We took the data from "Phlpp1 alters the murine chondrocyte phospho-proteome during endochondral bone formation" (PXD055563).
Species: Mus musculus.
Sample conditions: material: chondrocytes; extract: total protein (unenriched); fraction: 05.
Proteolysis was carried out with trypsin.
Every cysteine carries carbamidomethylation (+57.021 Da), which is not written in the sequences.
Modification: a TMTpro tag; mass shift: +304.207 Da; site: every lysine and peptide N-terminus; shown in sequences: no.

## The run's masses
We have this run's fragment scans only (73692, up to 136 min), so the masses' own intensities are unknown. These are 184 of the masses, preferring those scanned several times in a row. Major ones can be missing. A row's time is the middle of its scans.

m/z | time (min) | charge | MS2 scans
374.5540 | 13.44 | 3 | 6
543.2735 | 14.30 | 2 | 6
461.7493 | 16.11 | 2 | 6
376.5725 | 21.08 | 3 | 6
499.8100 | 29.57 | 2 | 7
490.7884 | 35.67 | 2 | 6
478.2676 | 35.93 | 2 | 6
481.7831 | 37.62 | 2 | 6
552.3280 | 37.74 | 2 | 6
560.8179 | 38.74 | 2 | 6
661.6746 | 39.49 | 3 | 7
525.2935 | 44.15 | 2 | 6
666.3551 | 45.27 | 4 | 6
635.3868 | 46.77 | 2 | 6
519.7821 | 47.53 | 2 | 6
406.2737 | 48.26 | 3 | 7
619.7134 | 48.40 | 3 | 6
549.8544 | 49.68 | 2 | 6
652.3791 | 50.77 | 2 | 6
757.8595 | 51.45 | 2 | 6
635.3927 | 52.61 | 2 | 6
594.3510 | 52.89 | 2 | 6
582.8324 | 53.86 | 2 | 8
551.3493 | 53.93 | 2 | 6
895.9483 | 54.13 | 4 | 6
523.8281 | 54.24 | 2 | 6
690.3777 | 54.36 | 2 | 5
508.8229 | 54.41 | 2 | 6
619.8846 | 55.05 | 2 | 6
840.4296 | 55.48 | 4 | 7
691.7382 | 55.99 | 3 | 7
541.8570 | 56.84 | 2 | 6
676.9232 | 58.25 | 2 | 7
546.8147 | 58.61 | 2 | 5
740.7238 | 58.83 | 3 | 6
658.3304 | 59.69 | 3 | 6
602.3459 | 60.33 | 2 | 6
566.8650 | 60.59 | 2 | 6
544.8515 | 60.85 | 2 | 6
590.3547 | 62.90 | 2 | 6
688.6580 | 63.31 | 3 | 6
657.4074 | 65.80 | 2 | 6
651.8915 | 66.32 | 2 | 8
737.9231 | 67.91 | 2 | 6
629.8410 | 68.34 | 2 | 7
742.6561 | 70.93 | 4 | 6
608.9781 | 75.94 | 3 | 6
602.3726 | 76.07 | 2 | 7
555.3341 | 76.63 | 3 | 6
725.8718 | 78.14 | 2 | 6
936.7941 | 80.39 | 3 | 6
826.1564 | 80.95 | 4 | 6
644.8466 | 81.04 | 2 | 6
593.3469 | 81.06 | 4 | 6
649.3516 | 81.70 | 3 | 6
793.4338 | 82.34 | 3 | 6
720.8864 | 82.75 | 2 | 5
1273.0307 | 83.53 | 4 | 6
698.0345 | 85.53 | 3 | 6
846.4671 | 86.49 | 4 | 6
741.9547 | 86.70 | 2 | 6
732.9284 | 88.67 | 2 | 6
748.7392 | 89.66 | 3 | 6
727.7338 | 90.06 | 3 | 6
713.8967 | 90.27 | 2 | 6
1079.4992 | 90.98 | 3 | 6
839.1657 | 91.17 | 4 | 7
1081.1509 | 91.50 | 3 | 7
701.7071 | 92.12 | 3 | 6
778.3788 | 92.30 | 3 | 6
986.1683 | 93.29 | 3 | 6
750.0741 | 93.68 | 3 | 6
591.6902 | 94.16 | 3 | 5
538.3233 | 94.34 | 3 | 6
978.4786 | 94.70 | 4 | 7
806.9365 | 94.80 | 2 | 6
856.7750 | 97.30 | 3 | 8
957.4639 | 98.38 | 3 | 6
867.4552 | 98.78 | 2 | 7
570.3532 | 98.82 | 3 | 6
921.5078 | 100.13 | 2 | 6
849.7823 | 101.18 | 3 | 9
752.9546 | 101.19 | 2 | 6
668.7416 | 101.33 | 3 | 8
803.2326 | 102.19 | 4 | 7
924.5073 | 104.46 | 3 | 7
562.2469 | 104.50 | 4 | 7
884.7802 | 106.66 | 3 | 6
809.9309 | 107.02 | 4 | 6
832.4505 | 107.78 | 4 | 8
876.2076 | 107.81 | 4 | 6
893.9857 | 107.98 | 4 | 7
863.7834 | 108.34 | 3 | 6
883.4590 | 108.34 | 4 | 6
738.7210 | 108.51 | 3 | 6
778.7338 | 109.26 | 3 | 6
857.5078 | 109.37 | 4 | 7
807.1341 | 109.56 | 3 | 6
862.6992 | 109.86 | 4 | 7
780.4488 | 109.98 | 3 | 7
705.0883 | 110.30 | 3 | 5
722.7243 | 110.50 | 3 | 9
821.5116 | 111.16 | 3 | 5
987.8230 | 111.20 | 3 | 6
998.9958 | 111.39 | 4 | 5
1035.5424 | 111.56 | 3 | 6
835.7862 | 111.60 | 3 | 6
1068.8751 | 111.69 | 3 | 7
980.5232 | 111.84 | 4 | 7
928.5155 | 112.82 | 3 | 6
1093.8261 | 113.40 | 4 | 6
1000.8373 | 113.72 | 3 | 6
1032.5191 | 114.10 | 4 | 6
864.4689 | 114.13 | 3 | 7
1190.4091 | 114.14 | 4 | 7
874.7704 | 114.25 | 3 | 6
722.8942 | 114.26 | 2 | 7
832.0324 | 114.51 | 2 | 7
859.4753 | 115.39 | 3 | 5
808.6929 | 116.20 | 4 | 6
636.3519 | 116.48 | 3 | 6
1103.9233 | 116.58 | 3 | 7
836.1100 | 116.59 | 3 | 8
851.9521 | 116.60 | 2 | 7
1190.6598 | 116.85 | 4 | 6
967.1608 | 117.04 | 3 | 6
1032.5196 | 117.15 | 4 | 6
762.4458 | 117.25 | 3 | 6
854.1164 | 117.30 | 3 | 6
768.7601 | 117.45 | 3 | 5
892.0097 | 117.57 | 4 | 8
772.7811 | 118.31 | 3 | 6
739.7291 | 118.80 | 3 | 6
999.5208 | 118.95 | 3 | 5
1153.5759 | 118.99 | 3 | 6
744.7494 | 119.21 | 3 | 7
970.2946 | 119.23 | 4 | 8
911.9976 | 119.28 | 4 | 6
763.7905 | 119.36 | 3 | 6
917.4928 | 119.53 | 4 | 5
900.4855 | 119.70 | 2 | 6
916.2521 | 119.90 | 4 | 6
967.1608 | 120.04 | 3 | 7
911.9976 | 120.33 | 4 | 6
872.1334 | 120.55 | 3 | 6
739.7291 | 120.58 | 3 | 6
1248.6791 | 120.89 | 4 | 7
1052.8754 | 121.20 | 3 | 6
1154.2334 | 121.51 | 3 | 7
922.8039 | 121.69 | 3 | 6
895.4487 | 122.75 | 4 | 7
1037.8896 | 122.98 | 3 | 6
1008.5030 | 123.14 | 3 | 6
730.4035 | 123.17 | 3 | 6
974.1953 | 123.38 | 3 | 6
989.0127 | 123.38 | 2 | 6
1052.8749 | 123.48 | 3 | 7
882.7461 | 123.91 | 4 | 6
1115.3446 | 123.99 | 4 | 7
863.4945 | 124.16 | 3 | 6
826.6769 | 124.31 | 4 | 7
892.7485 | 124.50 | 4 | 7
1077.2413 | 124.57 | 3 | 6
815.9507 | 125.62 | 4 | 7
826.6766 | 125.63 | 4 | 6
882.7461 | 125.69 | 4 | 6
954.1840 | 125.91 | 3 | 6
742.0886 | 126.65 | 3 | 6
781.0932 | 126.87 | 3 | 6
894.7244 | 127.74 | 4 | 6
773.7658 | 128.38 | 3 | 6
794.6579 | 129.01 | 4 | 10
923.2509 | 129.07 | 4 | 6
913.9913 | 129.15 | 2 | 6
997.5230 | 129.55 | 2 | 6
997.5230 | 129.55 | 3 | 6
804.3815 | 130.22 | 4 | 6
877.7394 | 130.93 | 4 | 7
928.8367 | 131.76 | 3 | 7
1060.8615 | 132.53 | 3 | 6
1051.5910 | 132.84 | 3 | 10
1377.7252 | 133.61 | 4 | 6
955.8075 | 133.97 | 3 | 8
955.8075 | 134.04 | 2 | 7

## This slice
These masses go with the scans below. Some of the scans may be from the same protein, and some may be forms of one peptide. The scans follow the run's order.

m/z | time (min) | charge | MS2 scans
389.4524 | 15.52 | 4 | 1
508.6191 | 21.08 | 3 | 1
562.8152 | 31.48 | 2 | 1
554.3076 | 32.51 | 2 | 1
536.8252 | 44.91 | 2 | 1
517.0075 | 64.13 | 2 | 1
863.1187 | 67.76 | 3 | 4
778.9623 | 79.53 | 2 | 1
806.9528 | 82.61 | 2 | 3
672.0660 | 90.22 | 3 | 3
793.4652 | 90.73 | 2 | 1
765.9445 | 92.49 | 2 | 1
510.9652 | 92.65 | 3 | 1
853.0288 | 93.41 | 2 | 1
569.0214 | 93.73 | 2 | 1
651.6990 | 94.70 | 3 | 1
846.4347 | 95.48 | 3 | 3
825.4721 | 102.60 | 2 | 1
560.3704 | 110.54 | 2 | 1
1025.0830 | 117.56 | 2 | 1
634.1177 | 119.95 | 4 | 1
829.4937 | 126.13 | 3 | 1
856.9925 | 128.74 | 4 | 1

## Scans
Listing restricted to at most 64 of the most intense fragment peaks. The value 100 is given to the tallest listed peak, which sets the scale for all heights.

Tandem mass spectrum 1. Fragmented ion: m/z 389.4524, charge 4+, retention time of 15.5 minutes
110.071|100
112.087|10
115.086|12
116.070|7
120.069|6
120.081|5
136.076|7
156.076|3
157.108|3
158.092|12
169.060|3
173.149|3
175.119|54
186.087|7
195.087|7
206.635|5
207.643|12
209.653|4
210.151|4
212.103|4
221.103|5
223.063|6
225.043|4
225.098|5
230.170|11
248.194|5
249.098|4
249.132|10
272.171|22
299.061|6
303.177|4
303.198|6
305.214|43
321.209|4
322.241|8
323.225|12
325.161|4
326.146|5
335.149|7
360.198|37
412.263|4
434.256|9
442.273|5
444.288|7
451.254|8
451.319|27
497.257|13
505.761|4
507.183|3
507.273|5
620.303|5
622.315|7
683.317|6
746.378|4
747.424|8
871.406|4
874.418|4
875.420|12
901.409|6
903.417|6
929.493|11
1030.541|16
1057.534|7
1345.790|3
Peak identities:
110.071 immonium H
112.087 immonium R-NH3
157.108 y1-H2O+
158.092 y1-NH3+
175.119 y1+
212.103 internal GPG
249.132 y4++
303.177 y2+
305.214 whole tag
360.198 y3+
497.257 y4+
683.317 y6+
929.493 b6+
Peptide matches:
* RPCGPGEHGQR (secure)
From: 28S rRNA (uridine-N(3))-methyltransferase (Spout1, Q3UHX9)

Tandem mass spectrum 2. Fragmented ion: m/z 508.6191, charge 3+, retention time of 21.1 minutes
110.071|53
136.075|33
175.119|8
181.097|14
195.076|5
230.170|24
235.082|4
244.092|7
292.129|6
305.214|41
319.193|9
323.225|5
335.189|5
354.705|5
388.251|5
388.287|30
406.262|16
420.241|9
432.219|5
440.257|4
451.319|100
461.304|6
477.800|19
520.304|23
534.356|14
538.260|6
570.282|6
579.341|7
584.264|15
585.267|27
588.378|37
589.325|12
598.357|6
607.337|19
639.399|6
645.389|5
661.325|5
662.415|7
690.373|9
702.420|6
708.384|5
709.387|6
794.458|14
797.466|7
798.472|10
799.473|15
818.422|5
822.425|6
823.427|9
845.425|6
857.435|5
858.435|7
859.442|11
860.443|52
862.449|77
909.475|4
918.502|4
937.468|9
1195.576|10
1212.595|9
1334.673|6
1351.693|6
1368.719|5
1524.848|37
Peak identities:
110.071 immonium H
305.214 whole tag
406.262 b1+
451.319 y1+
520.304 b2+
579.341 a3+
588.378 y2+
589.325 b3-H2O+
607.337 b3+
690.373 b4-H2O+
702.420 y3+
708.384 b4+
822.425 b5+
Peptide matches:
* TNSTNNHK (secure)
From: Neuroplastin (Nptn, P97300)

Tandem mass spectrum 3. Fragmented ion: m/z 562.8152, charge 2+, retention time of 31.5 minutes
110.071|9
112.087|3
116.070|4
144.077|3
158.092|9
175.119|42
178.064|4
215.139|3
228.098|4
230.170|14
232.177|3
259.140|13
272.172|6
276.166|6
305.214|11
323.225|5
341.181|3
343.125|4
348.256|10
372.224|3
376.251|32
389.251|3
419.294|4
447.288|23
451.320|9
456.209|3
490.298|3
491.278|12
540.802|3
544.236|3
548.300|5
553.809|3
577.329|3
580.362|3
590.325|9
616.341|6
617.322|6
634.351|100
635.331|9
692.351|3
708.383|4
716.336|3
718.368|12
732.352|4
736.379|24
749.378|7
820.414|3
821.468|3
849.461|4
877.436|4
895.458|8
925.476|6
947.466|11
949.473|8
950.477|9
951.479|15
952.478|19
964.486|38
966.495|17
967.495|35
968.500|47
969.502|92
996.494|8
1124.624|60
Peak identities:
112.087 immonium R-NH3
158.092 y1-NH3+
175.119 y1+
259.140 y2-NH3+
276.166 y2+
305.214 whole tag
372.224 y3-NH3+
389.251 y3+
490.298 y4+
548.300 b2+
553.809 p-H2O++
577.329 y5+
617.322 b3-H2O+
635.331 b3+
708.383 a4+
718.368 b4-H2O+
736.379 b4+
821.468 a5+
849.461 b5+
1124.624 p+
Peptide matches:
* ENSTLTR (outside chance)
* ENSTTLR (outside chance)
The peaks leave doubt about the order of one residue pair.

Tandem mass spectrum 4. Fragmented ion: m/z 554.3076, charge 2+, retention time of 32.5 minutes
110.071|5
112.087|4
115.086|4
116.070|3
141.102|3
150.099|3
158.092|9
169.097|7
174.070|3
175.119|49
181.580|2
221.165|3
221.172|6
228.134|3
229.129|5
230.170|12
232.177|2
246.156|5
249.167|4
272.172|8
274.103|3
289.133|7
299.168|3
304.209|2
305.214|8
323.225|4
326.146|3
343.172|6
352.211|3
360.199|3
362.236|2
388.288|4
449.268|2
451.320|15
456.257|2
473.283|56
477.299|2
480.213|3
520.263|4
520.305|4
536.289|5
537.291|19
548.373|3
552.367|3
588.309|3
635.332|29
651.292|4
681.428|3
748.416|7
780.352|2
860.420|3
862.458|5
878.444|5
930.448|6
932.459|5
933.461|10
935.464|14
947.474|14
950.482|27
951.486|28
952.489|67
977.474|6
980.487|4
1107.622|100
Peak identities:
112.087 immonium R-NH3
158.092 y1-NH3+
175.119 y1+
229.129 y2-NH3+
246.156 y2+
274.103 internal SAD
305.214 whole tag
343.172 y3-NH3+
360.199 y3+
362.236 b1+
449.268 b2+
456.257 y4-NH3+
473.283 y4+
520.305 b3+
588.309 y5+
635.332 b4+
748.416 b5+
862.458 b6+
Peptide matches:
* GSADLNAR (secure)
From: E3 ubiquitin-protein ligase MIB1 (Mib1, Q80SY4)

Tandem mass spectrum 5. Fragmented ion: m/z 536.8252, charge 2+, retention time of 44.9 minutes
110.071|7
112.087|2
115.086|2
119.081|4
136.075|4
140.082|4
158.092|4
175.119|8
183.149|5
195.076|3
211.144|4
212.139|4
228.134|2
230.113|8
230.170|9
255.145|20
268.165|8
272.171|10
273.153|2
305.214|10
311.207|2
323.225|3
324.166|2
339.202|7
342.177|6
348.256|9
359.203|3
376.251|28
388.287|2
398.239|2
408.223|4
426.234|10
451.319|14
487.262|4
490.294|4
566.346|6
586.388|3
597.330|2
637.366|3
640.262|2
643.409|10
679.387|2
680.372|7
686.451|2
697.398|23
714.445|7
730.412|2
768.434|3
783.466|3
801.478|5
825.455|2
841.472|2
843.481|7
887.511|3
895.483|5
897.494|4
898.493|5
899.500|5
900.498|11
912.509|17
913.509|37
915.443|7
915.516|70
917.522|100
Peak identities:
112.087 immonium R-NH3
158.092 y1-NH3+
175.119 y1+
255.145 y2-NH3+
268.165 internal PLG
272.171 y2+
305.214 whole tag
339.202 internal PLGA
342.177 y3-NH3+
348.256 a1+
359.203 y3+
376.251 b1+
426.234 internal PLGAS
487.262 y5+
586.388 b3+
643.409 b4+
679.387 y7-H2O+
680.372 y7-NH3+
686.451 a5+
697.398 y7+
714.445 b5+
783.466 b6-H2O+
801.478 b6+
Peptide matches:
* APLGASPR (secure)
From: Phosphomevalonate kinase (Pmvk, Q9D1G2)

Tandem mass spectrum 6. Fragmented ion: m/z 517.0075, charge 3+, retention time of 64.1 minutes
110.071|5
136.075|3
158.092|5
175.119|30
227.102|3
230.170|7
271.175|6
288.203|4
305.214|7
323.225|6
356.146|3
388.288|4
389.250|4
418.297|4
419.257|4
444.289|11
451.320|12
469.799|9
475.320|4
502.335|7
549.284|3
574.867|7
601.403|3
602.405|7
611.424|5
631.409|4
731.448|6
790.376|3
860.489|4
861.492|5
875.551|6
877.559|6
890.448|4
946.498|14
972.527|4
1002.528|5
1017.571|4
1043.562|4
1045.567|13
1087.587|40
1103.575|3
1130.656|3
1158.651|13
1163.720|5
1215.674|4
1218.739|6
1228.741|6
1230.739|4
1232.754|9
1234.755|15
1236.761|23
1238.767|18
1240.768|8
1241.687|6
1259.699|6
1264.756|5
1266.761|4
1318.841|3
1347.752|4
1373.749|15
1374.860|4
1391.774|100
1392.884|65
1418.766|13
Peak identities:
158.092 y1-NH3+
175.119 y1+
271.175 y2-NH3+
288.203 y2+
305.214 whole tag
469.799 b3++
574.867 b5++
611.424 y5+
631.409 b6++
Peptide matches:
* SNKPIILR (favoured)
From: Desmoplakin (Dsp, E9Q557), if the peptide is right

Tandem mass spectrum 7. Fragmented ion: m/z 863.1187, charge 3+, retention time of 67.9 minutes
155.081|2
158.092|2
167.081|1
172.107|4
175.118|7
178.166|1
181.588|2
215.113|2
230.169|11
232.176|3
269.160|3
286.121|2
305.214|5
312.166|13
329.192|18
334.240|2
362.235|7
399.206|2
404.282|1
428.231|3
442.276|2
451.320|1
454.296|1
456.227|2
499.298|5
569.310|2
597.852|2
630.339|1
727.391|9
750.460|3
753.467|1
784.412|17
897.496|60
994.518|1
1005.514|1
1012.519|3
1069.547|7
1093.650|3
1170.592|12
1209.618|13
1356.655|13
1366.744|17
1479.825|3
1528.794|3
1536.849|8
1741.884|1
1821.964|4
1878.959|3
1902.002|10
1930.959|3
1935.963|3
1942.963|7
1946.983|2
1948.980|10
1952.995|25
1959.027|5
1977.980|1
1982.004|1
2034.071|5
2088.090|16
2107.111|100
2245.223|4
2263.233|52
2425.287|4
Peak identities: -
Peptide matches: unassigned

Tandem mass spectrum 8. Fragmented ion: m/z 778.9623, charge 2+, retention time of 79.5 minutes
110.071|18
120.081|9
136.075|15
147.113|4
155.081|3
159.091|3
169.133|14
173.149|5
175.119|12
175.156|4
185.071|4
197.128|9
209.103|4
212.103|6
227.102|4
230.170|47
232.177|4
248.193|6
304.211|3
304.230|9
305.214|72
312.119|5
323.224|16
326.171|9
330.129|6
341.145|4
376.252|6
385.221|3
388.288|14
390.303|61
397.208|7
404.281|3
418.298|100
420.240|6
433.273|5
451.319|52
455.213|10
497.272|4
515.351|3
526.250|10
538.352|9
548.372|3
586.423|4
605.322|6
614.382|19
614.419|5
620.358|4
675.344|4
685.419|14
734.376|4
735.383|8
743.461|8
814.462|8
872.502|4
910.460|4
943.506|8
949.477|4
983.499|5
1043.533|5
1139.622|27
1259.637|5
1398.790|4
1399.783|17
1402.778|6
Peak identities:
136.075 immonium Y
169.133 internal PV-CO
197.128 internal PV
305.214 whole tag
312.119 internal EEA-H2O
326.171 internal PVE
330.129 internal EEA
390.303 a1+
418.298 b1+
451.319 y1+
455.213 internal PVEE
515.351 b2+
526.250 internal PVEEA
586.423 a3+
614.382 y2+
614.419 b3+
685.419 y3+
743.461 b4+
814.462 y4+
872.502 b5+
943.506 y5+
1139.622 y7+
Peptide matches:
* LPVEEAYK (secure)
From: Desmoplakin (Dsp, E9Q557)

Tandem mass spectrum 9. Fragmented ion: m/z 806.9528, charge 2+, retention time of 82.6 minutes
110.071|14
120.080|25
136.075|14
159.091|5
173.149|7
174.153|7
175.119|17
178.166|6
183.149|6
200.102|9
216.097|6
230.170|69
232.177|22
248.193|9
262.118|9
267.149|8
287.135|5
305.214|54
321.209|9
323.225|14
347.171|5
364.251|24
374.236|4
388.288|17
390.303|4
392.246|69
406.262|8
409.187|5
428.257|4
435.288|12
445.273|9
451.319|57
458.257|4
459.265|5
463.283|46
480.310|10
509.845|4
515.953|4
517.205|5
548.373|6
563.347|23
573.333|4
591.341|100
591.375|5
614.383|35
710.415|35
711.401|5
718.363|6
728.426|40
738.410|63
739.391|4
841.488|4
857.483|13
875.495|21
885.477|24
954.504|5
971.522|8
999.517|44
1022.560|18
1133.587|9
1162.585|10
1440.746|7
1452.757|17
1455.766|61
Peak identities:
120.080 immonium F
136.075 immonium Y
200.102 internal AQ
262.118 internal FN
305.214 whole tag
347.171 internal AQF
364.251 a1+
392.246 b1+
409.187 internal FFN
435.288 a2+
445.273 b2-H2O+
451.319 y1+
463.283 b2+
563.347 a3+
573.333 b3-H2O+
591.341 b3+
614.383 y2+
710.415 y3-H2O+
711.401 y3-NH3+
728.426 y3+
738.410 b4+
857.483 y4-H2O+
875.495 y4+
885.477 b5+
971.522 a6+
999.517 b6+
1022.560 y5+
1133.587 y6-NH3+
1162.585 b7+
Peptide matches:
* SAQFFNYK (secure)
From: Procollagen-lysine,2-oxoglutarate 5-dioxygenase 1 (Plod1, Q9R0E2)

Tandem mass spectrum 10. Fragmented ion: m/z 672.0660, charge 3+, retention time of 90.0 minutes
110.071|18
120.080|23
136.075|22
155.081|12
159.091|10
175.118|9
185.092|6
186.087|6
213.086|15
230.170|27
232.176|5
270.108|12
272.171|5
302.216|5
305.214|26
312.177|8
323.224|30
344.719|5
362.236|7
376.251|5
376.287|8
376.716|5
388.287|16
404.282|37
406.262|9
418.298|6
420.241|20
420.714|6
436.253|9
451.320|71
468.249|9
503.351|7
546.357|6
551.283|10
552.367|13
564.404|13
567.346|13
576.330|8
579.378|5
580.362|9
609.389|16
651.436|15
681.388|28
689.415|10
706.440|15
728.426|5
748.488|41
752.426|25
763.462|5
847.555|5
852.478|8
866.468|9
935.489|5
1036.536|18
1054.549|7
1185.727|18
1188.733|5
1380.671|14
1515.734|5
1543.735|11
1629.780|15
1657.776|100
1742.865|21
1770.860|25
Peak identities:
136.075 immonium Y
305.214 whole tag
376.287 a1+
404.282 b1+
451.320 y1+
564.404 y2+
567.346 b2+
651.436 y3+
681.388 b3+
748.488 y4+
752.426 b4+
847.555 y5+
866.468 b5+
935.489 b6-H2O+
1036.536 b7-H2O+
1054.549 b7+
Peptide matches:
* VYNANSTIVPSLK (secure)
From: Aladin (Aaas, P58742)

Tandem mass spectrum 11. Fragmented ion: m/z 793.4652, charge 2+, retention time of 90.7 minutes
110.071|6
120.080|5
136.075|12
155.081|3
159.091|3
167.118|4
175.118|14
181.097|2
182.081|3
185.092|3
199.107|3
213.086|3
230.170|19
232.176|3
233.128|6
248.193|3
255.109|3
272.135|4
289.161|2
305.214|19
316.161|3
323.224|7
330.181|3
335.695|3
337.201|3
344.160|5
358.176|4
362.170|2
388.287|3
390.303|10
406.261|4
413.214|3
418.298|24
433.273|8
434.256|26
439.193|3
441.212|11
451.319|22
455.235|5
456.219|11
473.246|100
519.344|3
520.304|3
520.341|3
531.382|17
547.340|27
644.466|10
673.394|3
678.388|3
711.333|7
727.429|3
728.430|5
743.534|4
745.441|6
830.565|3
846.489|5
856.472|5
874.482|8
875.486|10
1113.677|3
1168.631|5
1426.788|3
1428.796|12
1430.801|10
Peak identities:
175.118 y1+
272.135 y2-NH3+
289.161 y2+
305.214 whole tag
390.303 a1+
418.298 b1+
455.235 y4-H2O+
456.219 y4-NH3+
473.246 y4+
531.382 b2+
644.466 b3+
743.534 b4+
830.565 b5+
1113.677 b8+
1168.631 y11+
Peptide matches:
* LLIVSAPDPSNR (secure)
From: Sushi repeat-containing protein SRPX2 (Srpx2, Q8R054)

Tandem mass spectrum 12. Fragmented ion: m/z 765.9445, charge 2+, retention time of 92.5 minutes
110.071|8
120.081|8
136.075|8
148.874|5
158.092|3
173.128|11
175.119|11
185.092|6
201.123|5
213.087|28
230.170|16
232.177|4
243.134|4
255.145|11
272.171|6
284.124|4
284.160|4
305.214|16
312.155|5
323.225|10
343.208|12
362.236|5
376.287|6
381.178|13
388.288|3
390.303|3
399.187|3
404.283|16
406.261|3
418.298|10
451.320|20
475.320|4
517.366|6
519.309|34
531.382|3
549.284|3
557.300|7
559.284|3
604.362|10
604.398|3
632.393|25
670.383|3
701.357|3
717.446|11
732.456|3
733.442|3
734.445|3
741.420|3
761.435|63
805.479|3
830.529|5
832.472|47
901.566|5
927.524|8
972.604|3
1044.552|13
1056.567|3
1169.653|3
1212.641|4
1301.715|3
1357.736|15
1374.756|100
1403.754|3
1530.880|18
Peak identities:
158.092 y1-NH3+
175.119 y1+
255.145 y2-NH3+
272.171 y2+
305.214 whole tag
343.208 y3+
362.236 b1+
475.320 b2+
559.284 y5+
604.362 b3+
701.357 y7+
717.446 b4+
830.529 b5+
901.566 b6+
927.524 y9+
972.604 b7+
1056.567 y10+
1169.653 y11+
1530.880 p+
Peptide matches:
* GLELLAASEAPR (secure)
From: Active regulator of SIRT1 (Rps19bp1, Q8C6B9)

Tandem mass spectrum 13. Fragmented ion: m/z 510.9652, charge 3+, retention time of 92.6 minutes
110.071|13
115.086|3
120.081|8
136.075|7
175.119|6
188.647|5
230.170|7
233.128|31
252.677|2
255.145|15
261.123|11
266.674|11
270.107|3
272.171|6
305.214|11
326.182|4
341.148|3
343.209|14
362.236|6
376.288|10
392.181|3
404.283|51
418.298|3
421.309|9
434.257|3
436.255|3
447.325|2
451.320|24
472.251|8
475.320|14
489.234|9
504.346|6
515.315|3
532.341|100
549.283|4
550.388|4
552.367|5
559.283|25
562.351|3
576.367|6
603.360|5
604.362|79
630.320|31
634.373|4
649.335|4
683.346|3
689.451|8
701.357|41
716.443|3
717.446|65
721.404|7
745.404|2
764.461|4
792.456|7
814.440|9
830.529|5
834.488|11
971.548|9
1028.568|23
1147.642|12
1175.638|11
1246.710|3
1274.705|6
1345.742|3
The same neutral mass as scan 12, in a different charge state and at about the same time. The peaks in common include that scan's b3+, b4+, b5+, y1+, y2+, y3+, y5+ and y7+.
Peak identities:
175.119 y1+
255.145 y2-NH3+
272.171 y2+
305.214 whole tag
326.182 y3-NH3+
343.209 y3+
362.236 b1+
447.325 a2+
472.251 y4+
475.320 b2+
559.283 y5+
576.367 a3+
604.362 b3+
630.320 y6+
683.346 y7-H2O+
689.451 a4+
701.357 y7+
717.446 b4+
814.440 y8+
830.529 b5+
Peptide matches:
* GLELLAASEAPR (secure)
From: Active regulator of SIRT1 (Rps19bp1, Q8C6B9)

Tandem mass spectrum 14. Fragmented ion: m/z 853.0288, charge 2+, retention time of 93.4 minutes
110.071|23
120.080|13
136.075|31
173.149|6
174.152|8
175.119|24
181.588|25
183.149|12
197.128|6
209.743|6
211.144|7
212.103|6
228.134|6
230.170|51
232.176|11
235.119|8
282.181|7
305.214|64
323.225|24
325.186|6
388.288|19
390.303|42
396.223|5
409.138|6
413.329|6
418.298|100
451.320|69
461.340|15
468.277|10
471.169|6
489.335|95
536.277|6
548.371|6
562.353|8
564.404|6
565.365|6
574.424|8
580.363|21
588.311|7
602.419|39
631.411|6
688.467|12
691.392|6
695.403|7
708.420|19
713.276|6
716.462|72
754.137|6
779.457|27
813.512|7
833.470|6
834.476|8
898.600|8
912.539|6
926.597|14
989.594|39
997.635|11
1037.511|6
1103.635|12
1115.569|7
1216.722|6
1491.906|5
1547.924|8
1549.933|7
Peak identities:
183.149 internal PL-CO
211.144 internal PL
212.103 internal NP
228.134 internal LN
282.181 internal PLA
305.214 whole tag
325.186 internal LNP
390.303 a1+
396.223 internal ALNP
418.298 b1+
451.320 y1+
461.340 a2+
489.335 b2+
562.353 y2-H2O+
574.424 a3+
580.363 y2+
602.419 b3+
688.467 a4+
691.392 y3-NH3+
708.420 y3+
716.462 b4+
779.457 y4+
813.512 b5+
898.600 a6+
926.597 b6+
989.594 y6+
997.635 b7+
1103.635 y7+
1216.722 y8+
Peptide matches:
* LALNPLAQEK (secure)
From: 2',5'-phosphodiesterase 12 (Pde12, Q3TIU4)

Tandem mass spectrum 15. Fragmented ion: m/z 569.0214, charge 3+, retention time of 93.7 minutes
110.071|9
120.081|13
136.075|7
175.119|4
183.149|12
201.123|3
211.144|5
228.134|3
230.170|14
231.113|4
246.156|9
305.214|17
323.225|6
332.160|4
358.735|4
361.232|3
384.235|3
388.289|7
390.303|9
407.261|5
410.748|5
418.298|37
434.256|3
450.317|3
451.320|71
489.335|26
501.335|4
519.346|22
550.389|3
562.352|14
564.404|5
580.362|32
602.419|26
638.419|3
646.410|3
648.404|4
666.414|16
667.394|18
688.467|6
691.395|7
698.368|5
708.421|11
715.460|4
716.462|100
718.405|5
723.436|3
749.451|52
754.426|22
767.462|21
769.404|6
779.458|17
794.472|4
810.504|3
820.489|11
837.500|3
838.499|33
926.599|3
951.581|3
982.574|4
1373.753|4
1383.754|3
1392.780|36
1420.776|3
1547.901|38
Same neutral mass as scan 14, at another charge and at about the same time. Recurring here: that scan's b2+, b3+, b4+, b6+, y1+, y2+, y3+ and y4+.
Peak identities:
183.149 internal PL-CO
211.144 internal PL
228.134 internal LN
305.214 whole tag
390.303 a1+
418.298 b1+
451.320 y1+
489.335 b2+
562.352 y2-H2O+
580.362 y2+
602.419 b3+
688.467 a4+
691.395 y3-NH3+
708.421 y3+
716.462 b4+
779.458 y4+
926.599 b6+
Peptide matches:
* LALNPLAQEK (secure)
From: 2',5'-phosphodiesterase 12 (Pde12, Q3TIU4)
Probably mixed in: ITFTALSSEK/3 at m/z 569.01, with b2+ 519.346, b3+ 666.414, y3+ 667.394, y4+ 754.426, b4+ 767.462, b5+ 838.499, b6+ 951.581

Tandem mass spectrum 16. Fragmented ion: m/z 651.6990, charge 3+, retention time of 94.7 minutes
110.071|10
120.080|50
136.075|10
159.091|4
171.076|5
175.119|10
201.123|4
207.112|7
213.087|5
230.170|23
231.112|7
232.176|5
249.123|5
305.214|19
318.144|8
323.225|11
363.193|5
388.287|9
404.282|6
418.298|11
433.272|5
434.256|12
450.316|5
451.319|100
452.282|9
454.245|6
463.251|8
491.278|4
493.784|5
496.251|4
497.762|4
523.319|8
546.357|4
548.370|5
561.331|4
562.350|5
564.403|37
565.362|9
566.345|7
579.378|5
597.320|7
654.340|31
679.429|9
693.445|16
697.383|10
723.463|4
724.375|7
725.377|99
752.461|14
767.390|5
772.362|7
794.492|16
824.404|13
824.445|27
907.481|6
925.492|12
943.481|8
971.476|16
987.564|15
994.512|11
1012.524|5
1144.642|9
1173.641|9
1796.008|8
Peak identities:
120.080 immonium F
136.075 immonium Y
201.123 internal VT
231.112 internal FT-H2O
249.123 internal FT
305.214 whole tag
434.256 b1+
451.319 y1+
564.403 y2+
597.320 b2+
654.340 b3+
693.445 y3+
697.383 a4+
725.377 b4+
794.492 y4+
824.445 b5+
907.481 b6-H2O+
925.492 b6+
994.512 b7-H2O+
1012.524 b7+
Peptide matches:
* EYGAVTSFTELK (secure)
From: Transforming growth factor beta receptor type 3 (Tgfbr3, O88393)

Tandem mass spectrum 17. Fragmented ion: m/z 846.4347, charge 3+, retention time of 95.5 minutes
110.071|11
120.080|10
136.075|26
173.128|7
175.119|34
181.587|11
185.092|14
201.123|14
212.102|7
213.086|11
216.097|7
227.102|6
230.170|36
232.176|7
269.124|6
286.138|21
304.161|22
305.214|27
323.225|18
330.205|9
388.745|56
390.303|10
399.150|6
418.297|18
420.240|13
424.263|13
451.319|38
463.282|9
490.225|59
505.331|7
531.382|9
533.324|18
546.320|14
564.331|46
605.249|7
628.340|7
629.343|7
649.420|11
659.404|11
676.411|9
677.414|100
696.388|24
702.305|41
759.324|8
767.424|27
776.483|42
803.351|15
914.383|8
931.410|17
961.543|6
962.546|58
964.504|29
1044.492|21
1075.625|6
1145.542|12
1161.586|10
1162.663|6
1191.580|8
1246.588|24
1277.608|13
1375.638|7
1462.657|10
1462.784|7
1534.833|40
Peak identities:
173.128 internal LS-CO
175.119 y1+
185.092 internal PD-CO
201.123 internal LS
213.086 internal PD
286.138 internal VAD
304.161 y2+
305.214 whole tag
399.150 internal PDGE
463.282 b2+
490.225 y4+
546.320 b3-H2O+
564.331 b3+
605.249 y5+
649.420 a4+
659.404 b4-H2O+
677.414 b4+
702.305 y6+
776.483 b5+
803.351 y7+
914.383 y8-NH3+
931.410 y8+
962.546 b7+
1044.492 y9+
1075.625 b8+
1145.542 y10+
1162.663 b9+
1246.588 y11+
1375.638 y12+
1462.657 y13+
Peptide matches:
* SATIVADLSETTIQTPDGEER (secure)
From: Aladin (Aaas, P58742)

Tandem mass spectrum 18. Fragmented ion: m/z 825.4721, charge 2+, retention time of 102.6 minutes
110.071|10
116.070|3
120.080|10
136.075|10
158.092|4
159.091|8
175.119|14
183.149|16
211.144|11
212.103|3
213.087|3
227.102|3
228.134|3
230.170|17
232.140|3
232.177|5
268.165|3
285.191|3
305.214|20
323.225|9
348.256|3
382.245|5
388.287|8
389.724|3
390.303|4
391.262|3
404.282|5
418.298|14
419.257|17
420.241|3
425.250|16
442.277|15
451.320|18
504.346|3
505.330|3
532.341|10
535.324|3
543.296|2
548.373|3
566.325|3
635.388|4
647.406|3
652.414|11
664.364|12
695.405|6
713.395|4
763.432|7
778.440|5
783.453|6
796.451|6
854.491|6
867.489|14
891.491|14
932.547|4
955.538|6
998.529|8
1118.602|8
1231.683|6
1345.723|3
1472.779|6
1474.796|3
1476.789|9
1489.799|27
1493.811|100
Peak identities:
136.075 immonium Y
158.092 y1-NH3+
175.119 y1+
232.140 y2+
268.165 internal PIG
305.214 whole tag
391.262 a1+
419.257 b1+
425.250 y4-NH3+
442.277 y4+
504.346 a2+
532.341 b2+
635.388 y6-NH3+
652.414 y6+
695.405 b3+
778.440 b4-H2O+
783.453 y7+
796.451 b4+
854.491 y8+
867.489 b5+
955.538 y9+
998.529 b6+
1118.602 y10+
1231.683 y11+
Peptide matches:
* NLYTAMPLPIGR (secure)
From: Protein argonaute-2 (Ago2, Q8CJG0)

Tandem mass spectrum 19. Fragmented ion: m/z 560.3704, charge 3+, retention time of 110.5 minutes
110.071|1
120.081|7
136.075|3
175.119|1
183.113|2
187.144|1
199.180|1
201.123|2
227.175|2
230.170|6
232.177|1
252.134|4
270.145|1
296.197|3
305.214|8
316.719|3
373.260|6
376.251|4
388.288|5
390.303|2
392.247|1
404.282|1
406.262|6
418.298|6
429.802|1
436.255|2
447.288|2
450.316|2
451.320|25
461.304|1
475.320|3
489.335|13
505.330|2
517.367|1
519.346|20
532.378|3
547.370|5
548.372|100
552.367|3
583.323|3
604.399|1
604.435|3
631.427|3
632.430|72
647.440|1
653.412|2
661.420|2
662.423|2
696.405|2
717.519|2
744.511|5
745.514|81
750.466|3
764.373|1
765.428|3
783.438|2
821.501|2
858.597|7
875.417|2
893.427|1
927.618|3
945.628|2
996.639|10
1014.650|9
Peak identities:
183.113 internal LS-H2O
199.180 internal LL-CO
201.123 internal LS
227.175 internal LL
305.214 whole tag
406.262 b1+
451.320 y1+
519.346 b2+
548.372 y2+
604.435 a3+
632.430 b3+
647.440 y3+
717.519 a4+
745.514 b4+
821.501 y5+
858.597 b5+
927.618 b6-H2O+
945.628 b6+
1014.650 b7-H2O+
Peptide matches:
* TLLLLSSVPK (secure)
From: Glucocorticoid receptor (Nr3c1, P06537)

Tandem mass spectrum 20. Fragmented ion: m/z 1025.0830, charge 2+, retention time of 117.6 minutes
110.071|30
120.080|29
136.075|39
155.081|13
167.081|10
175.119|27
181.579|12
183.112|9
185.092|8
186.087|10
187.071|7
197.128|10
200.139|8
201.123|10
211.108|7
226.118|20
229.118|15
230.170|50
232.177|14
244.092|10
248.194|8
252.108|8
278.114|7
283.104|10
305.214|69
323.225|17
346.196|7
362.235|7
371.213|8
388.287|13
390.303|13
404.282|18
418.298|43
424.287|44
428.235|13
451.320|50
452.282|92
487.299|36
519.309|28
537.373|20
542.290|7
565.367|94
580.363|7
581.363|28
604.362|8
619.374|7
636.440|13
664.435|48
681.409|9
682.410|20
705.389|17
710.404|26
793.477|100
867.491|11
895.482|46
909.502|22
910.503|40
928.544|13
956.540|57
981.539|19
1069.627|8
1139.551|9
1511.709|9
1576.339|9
Peak identities:
120.080 immonium F
136.075 immonium Y
201.123 internal VE-CO
211.108 internal VE-H2O
229.118 internal VE
305.214 whole tag
424.287 a1+
451.320 y1+
452.282 b1+
537.373 a2+
565.367 b2+
580.363 y2+
636.440 a3+
664.435 b3+
681.409 y3+
793.477 b4+
909.502 y5+
928.544 a5+
956.540 b5+
1069.627 b6+
Peptide matches:
* FLVEYIAPMTEK (secure)
From: Procollagen-lysine,2-oxoglutarate 5-dioxygenase 1 (Plod1, Q9R0E2)

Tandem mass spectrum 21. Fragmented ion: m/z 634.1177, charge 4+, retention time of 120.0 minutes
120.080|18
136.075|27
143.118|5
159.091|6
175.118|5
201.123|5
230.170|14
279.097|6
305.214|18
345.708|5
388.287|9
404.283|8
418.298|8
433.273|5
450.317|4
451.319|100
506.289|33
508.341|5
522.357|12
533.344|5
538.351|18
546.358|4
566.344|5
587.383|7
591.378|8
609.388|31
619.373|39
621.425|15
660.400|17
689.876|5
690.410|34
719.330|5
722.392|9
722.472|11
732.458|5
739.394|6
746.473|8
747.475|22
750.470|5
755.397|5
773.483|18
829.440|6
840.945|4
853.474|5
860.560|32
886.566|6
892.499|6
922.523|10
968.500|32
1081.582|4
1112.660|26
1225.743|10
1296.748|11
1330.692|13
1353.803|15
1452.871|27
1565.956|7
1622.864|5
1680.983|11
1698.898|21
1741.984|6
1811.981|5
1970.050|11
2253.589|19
Peak identities: -
Peptide matches: no confident match

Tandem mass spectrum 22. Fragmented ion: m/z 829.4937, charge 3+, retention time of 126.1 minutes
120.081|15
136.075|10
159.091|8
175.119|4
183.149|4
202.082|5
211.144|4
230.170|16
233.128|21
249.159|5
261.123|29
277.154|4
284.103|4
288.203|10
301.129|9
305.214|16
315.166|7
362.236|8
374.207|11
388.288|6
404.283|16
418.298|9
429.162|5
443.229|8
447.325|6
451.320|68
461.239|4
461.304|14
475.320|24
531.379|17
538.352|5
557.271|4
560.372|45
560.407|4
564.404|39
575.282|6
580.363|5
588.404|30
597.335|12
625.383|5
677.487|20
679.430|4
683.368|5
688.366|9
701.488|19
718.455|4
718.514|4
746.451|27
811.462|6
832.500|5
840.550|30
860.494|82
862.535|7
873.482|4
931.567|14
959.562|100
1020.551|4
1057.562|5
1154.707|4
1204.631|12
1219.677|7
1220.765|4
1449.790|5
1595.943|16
Peak identities:
136.075 immonium Y
159.091 immonium W
202.082 internal SN
233.128 internal PY-CO
249.159 internal YI-CO
261.123 internal PY
277.154 internal YI
301.129 internal WN
305.214 whole tag
315.166 internal ISN
374.207 internal PYI
404.283 b1+
451.320 y1+
461.239 internal PYIS
461.304 b2+
560.372 b3+
564.404 y2+
575.282 internal PYISN
677.487 y3+
688.366 internal PYISNI
718.455 a4+
746.451 b4+
832.500 a5+
840.550 y4+
860.494 b5+
931.567 a6+
959.562 b6+
1154.707 y7+
1219.677 b8+
Peptide matches:
* VGVWNVPYISNIYLIK (secure)
From: Procollagen-lysine,2-oxoglutarate 5-dioxygenase 1 (Plod1, Q9R0E2)

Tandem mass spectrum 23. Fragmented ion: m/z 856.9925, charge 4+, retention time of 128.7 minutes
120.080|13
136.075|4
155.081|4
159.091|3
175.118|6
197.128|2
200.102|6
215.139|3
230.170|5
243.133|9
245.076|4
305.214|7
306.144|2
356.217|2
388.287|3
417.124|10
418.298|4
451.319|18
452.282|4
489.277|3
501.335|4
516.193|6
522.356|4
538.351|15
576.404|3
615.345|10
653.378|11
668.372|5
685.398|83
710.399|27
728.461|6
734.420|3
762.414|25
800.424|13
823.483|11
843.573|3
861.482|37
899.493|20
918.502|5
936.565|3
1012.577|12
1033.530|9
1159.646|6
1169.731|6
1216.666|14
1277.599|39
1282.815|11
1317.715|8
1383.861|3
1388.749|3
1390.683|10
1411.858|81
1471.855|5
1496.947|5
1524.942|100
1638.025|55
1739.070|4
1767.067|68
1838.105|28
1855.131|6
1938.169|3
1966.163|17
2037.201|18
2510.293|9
Peak identities:
120.080 immonium F
155.081 internal PG
175.118 y1+
197.128 internal PV
200.102 internal AQ
215.139 internal LE-CO
243.133 internal LE
305.214 whole tag
306.144 internal TGF
356.217 internal LEL
418.298 b1+
489.277 y4+
668.372 y6-NH3+
685.398 y6+
800.424 y7+
843.573 b5+
899.493 y8+
1012.577 y9+
1159.646 y10+
1169.731 b9+
1216.666 y11+
1282.815 b10+
1317.715 y12+
1383.861 a11+
1388.749 y13+
1411.858 b11+
1496.947 a12+
1524.942 b12+
1638.025 b13+
1739.070 a14+
1767.067 b14+
1838.105 b15+
1938.169 a16+
1966.163 b16+
2037.201 b17+
Peptide matches:
* IGLVRPGTALELLEAQAATGFIVDPVSNLR (secure)
From: Desmoplakin (Dsp, E9Q557)

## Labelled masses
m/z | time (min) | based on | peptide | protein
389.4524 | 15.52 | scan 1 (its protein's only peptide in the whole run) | RPCGPGEHGQR | Spout1 (rests on one peptide)
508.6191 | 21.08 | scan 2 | TNSTNNHK | Nptn
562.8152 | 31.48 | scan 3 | ENSTLTR (only a guess) | -
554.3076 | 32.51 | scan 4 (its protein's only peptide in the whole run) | GSADLNAR | Mib1 (rests on one peptide)
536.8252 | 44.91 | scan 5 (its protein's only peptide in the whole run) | APLGASPR | Pmvk (rests on one peptide)
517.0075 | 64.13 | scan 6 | SNKPIILR (uncertain) | Dsp, if the peptide is right
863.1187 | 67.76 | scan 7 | unknown | -
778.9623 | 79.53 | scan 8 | LPVEEAYK | Dsp
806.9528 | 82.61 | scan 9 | SAQFFNYK | Plod1
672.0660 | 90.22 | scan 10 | VYNANSTIVPSLK | Aaas
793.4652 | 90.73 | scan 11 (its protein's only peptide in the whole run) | LLIVSAPDPSNR | Srpx2 (rests on one peptide)
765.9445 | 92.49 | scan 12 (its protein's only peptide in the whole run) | GLELLAASEAPR | Rps19bp1 (rests on one peptide)
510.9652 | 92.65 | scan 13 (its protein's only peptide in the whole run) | GLELLAASEAPR | Rps19bp1 (rests on one peptide)
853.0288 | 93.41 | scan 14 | LALNPLAQEK | Pde12
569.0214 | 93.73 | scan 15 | LALNPLAQEK | Pde12
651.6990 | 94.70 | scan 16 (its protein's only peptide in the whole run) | EYGAVTSFTELK | Tgfbr3 (rests on one peptide)
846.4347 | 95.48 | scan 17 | SATIVADLSETTIQTPDGEER | Aaas
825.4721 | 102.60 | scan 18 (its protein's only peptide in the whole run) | NLYTAMPLPIGR | Ago2 (rests on one peptide)
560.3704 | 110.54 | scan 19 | TLLLLSSVPK | Nr3c1
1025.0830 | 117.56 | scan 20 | FLVEYIAPMTEK | Plod1
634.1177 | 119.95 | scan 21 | unknown | -
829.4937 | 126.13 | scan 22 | VGVWNVPYISNIYLIK | Plod1
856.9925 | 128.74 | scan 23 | IGLVRPGTALELLEAQAATGFIVDPVSNLR | Dsp

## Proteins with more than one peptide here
- Scans 8 and 23: 2 peptides of Desmoplakin (Dsp, E9Q557). These scans cover residues 2292-2329 of its 2883 residues. Scan 6 may belong here too.
- Scans 9, 20 and 22: 3 peptides of Procollagen-lysine,2-oxoglutarate 5-dioxygenase 1 (Plod1, Q9R0E2). These scans cover residues 47-54, 444-459 and 616-627 of its 728 residues.
- Scans 10 and 17: 2 peptides of Aladin (Aaas, P58742). These scans cover residues 177-189 and 374-394 of its 546 residues.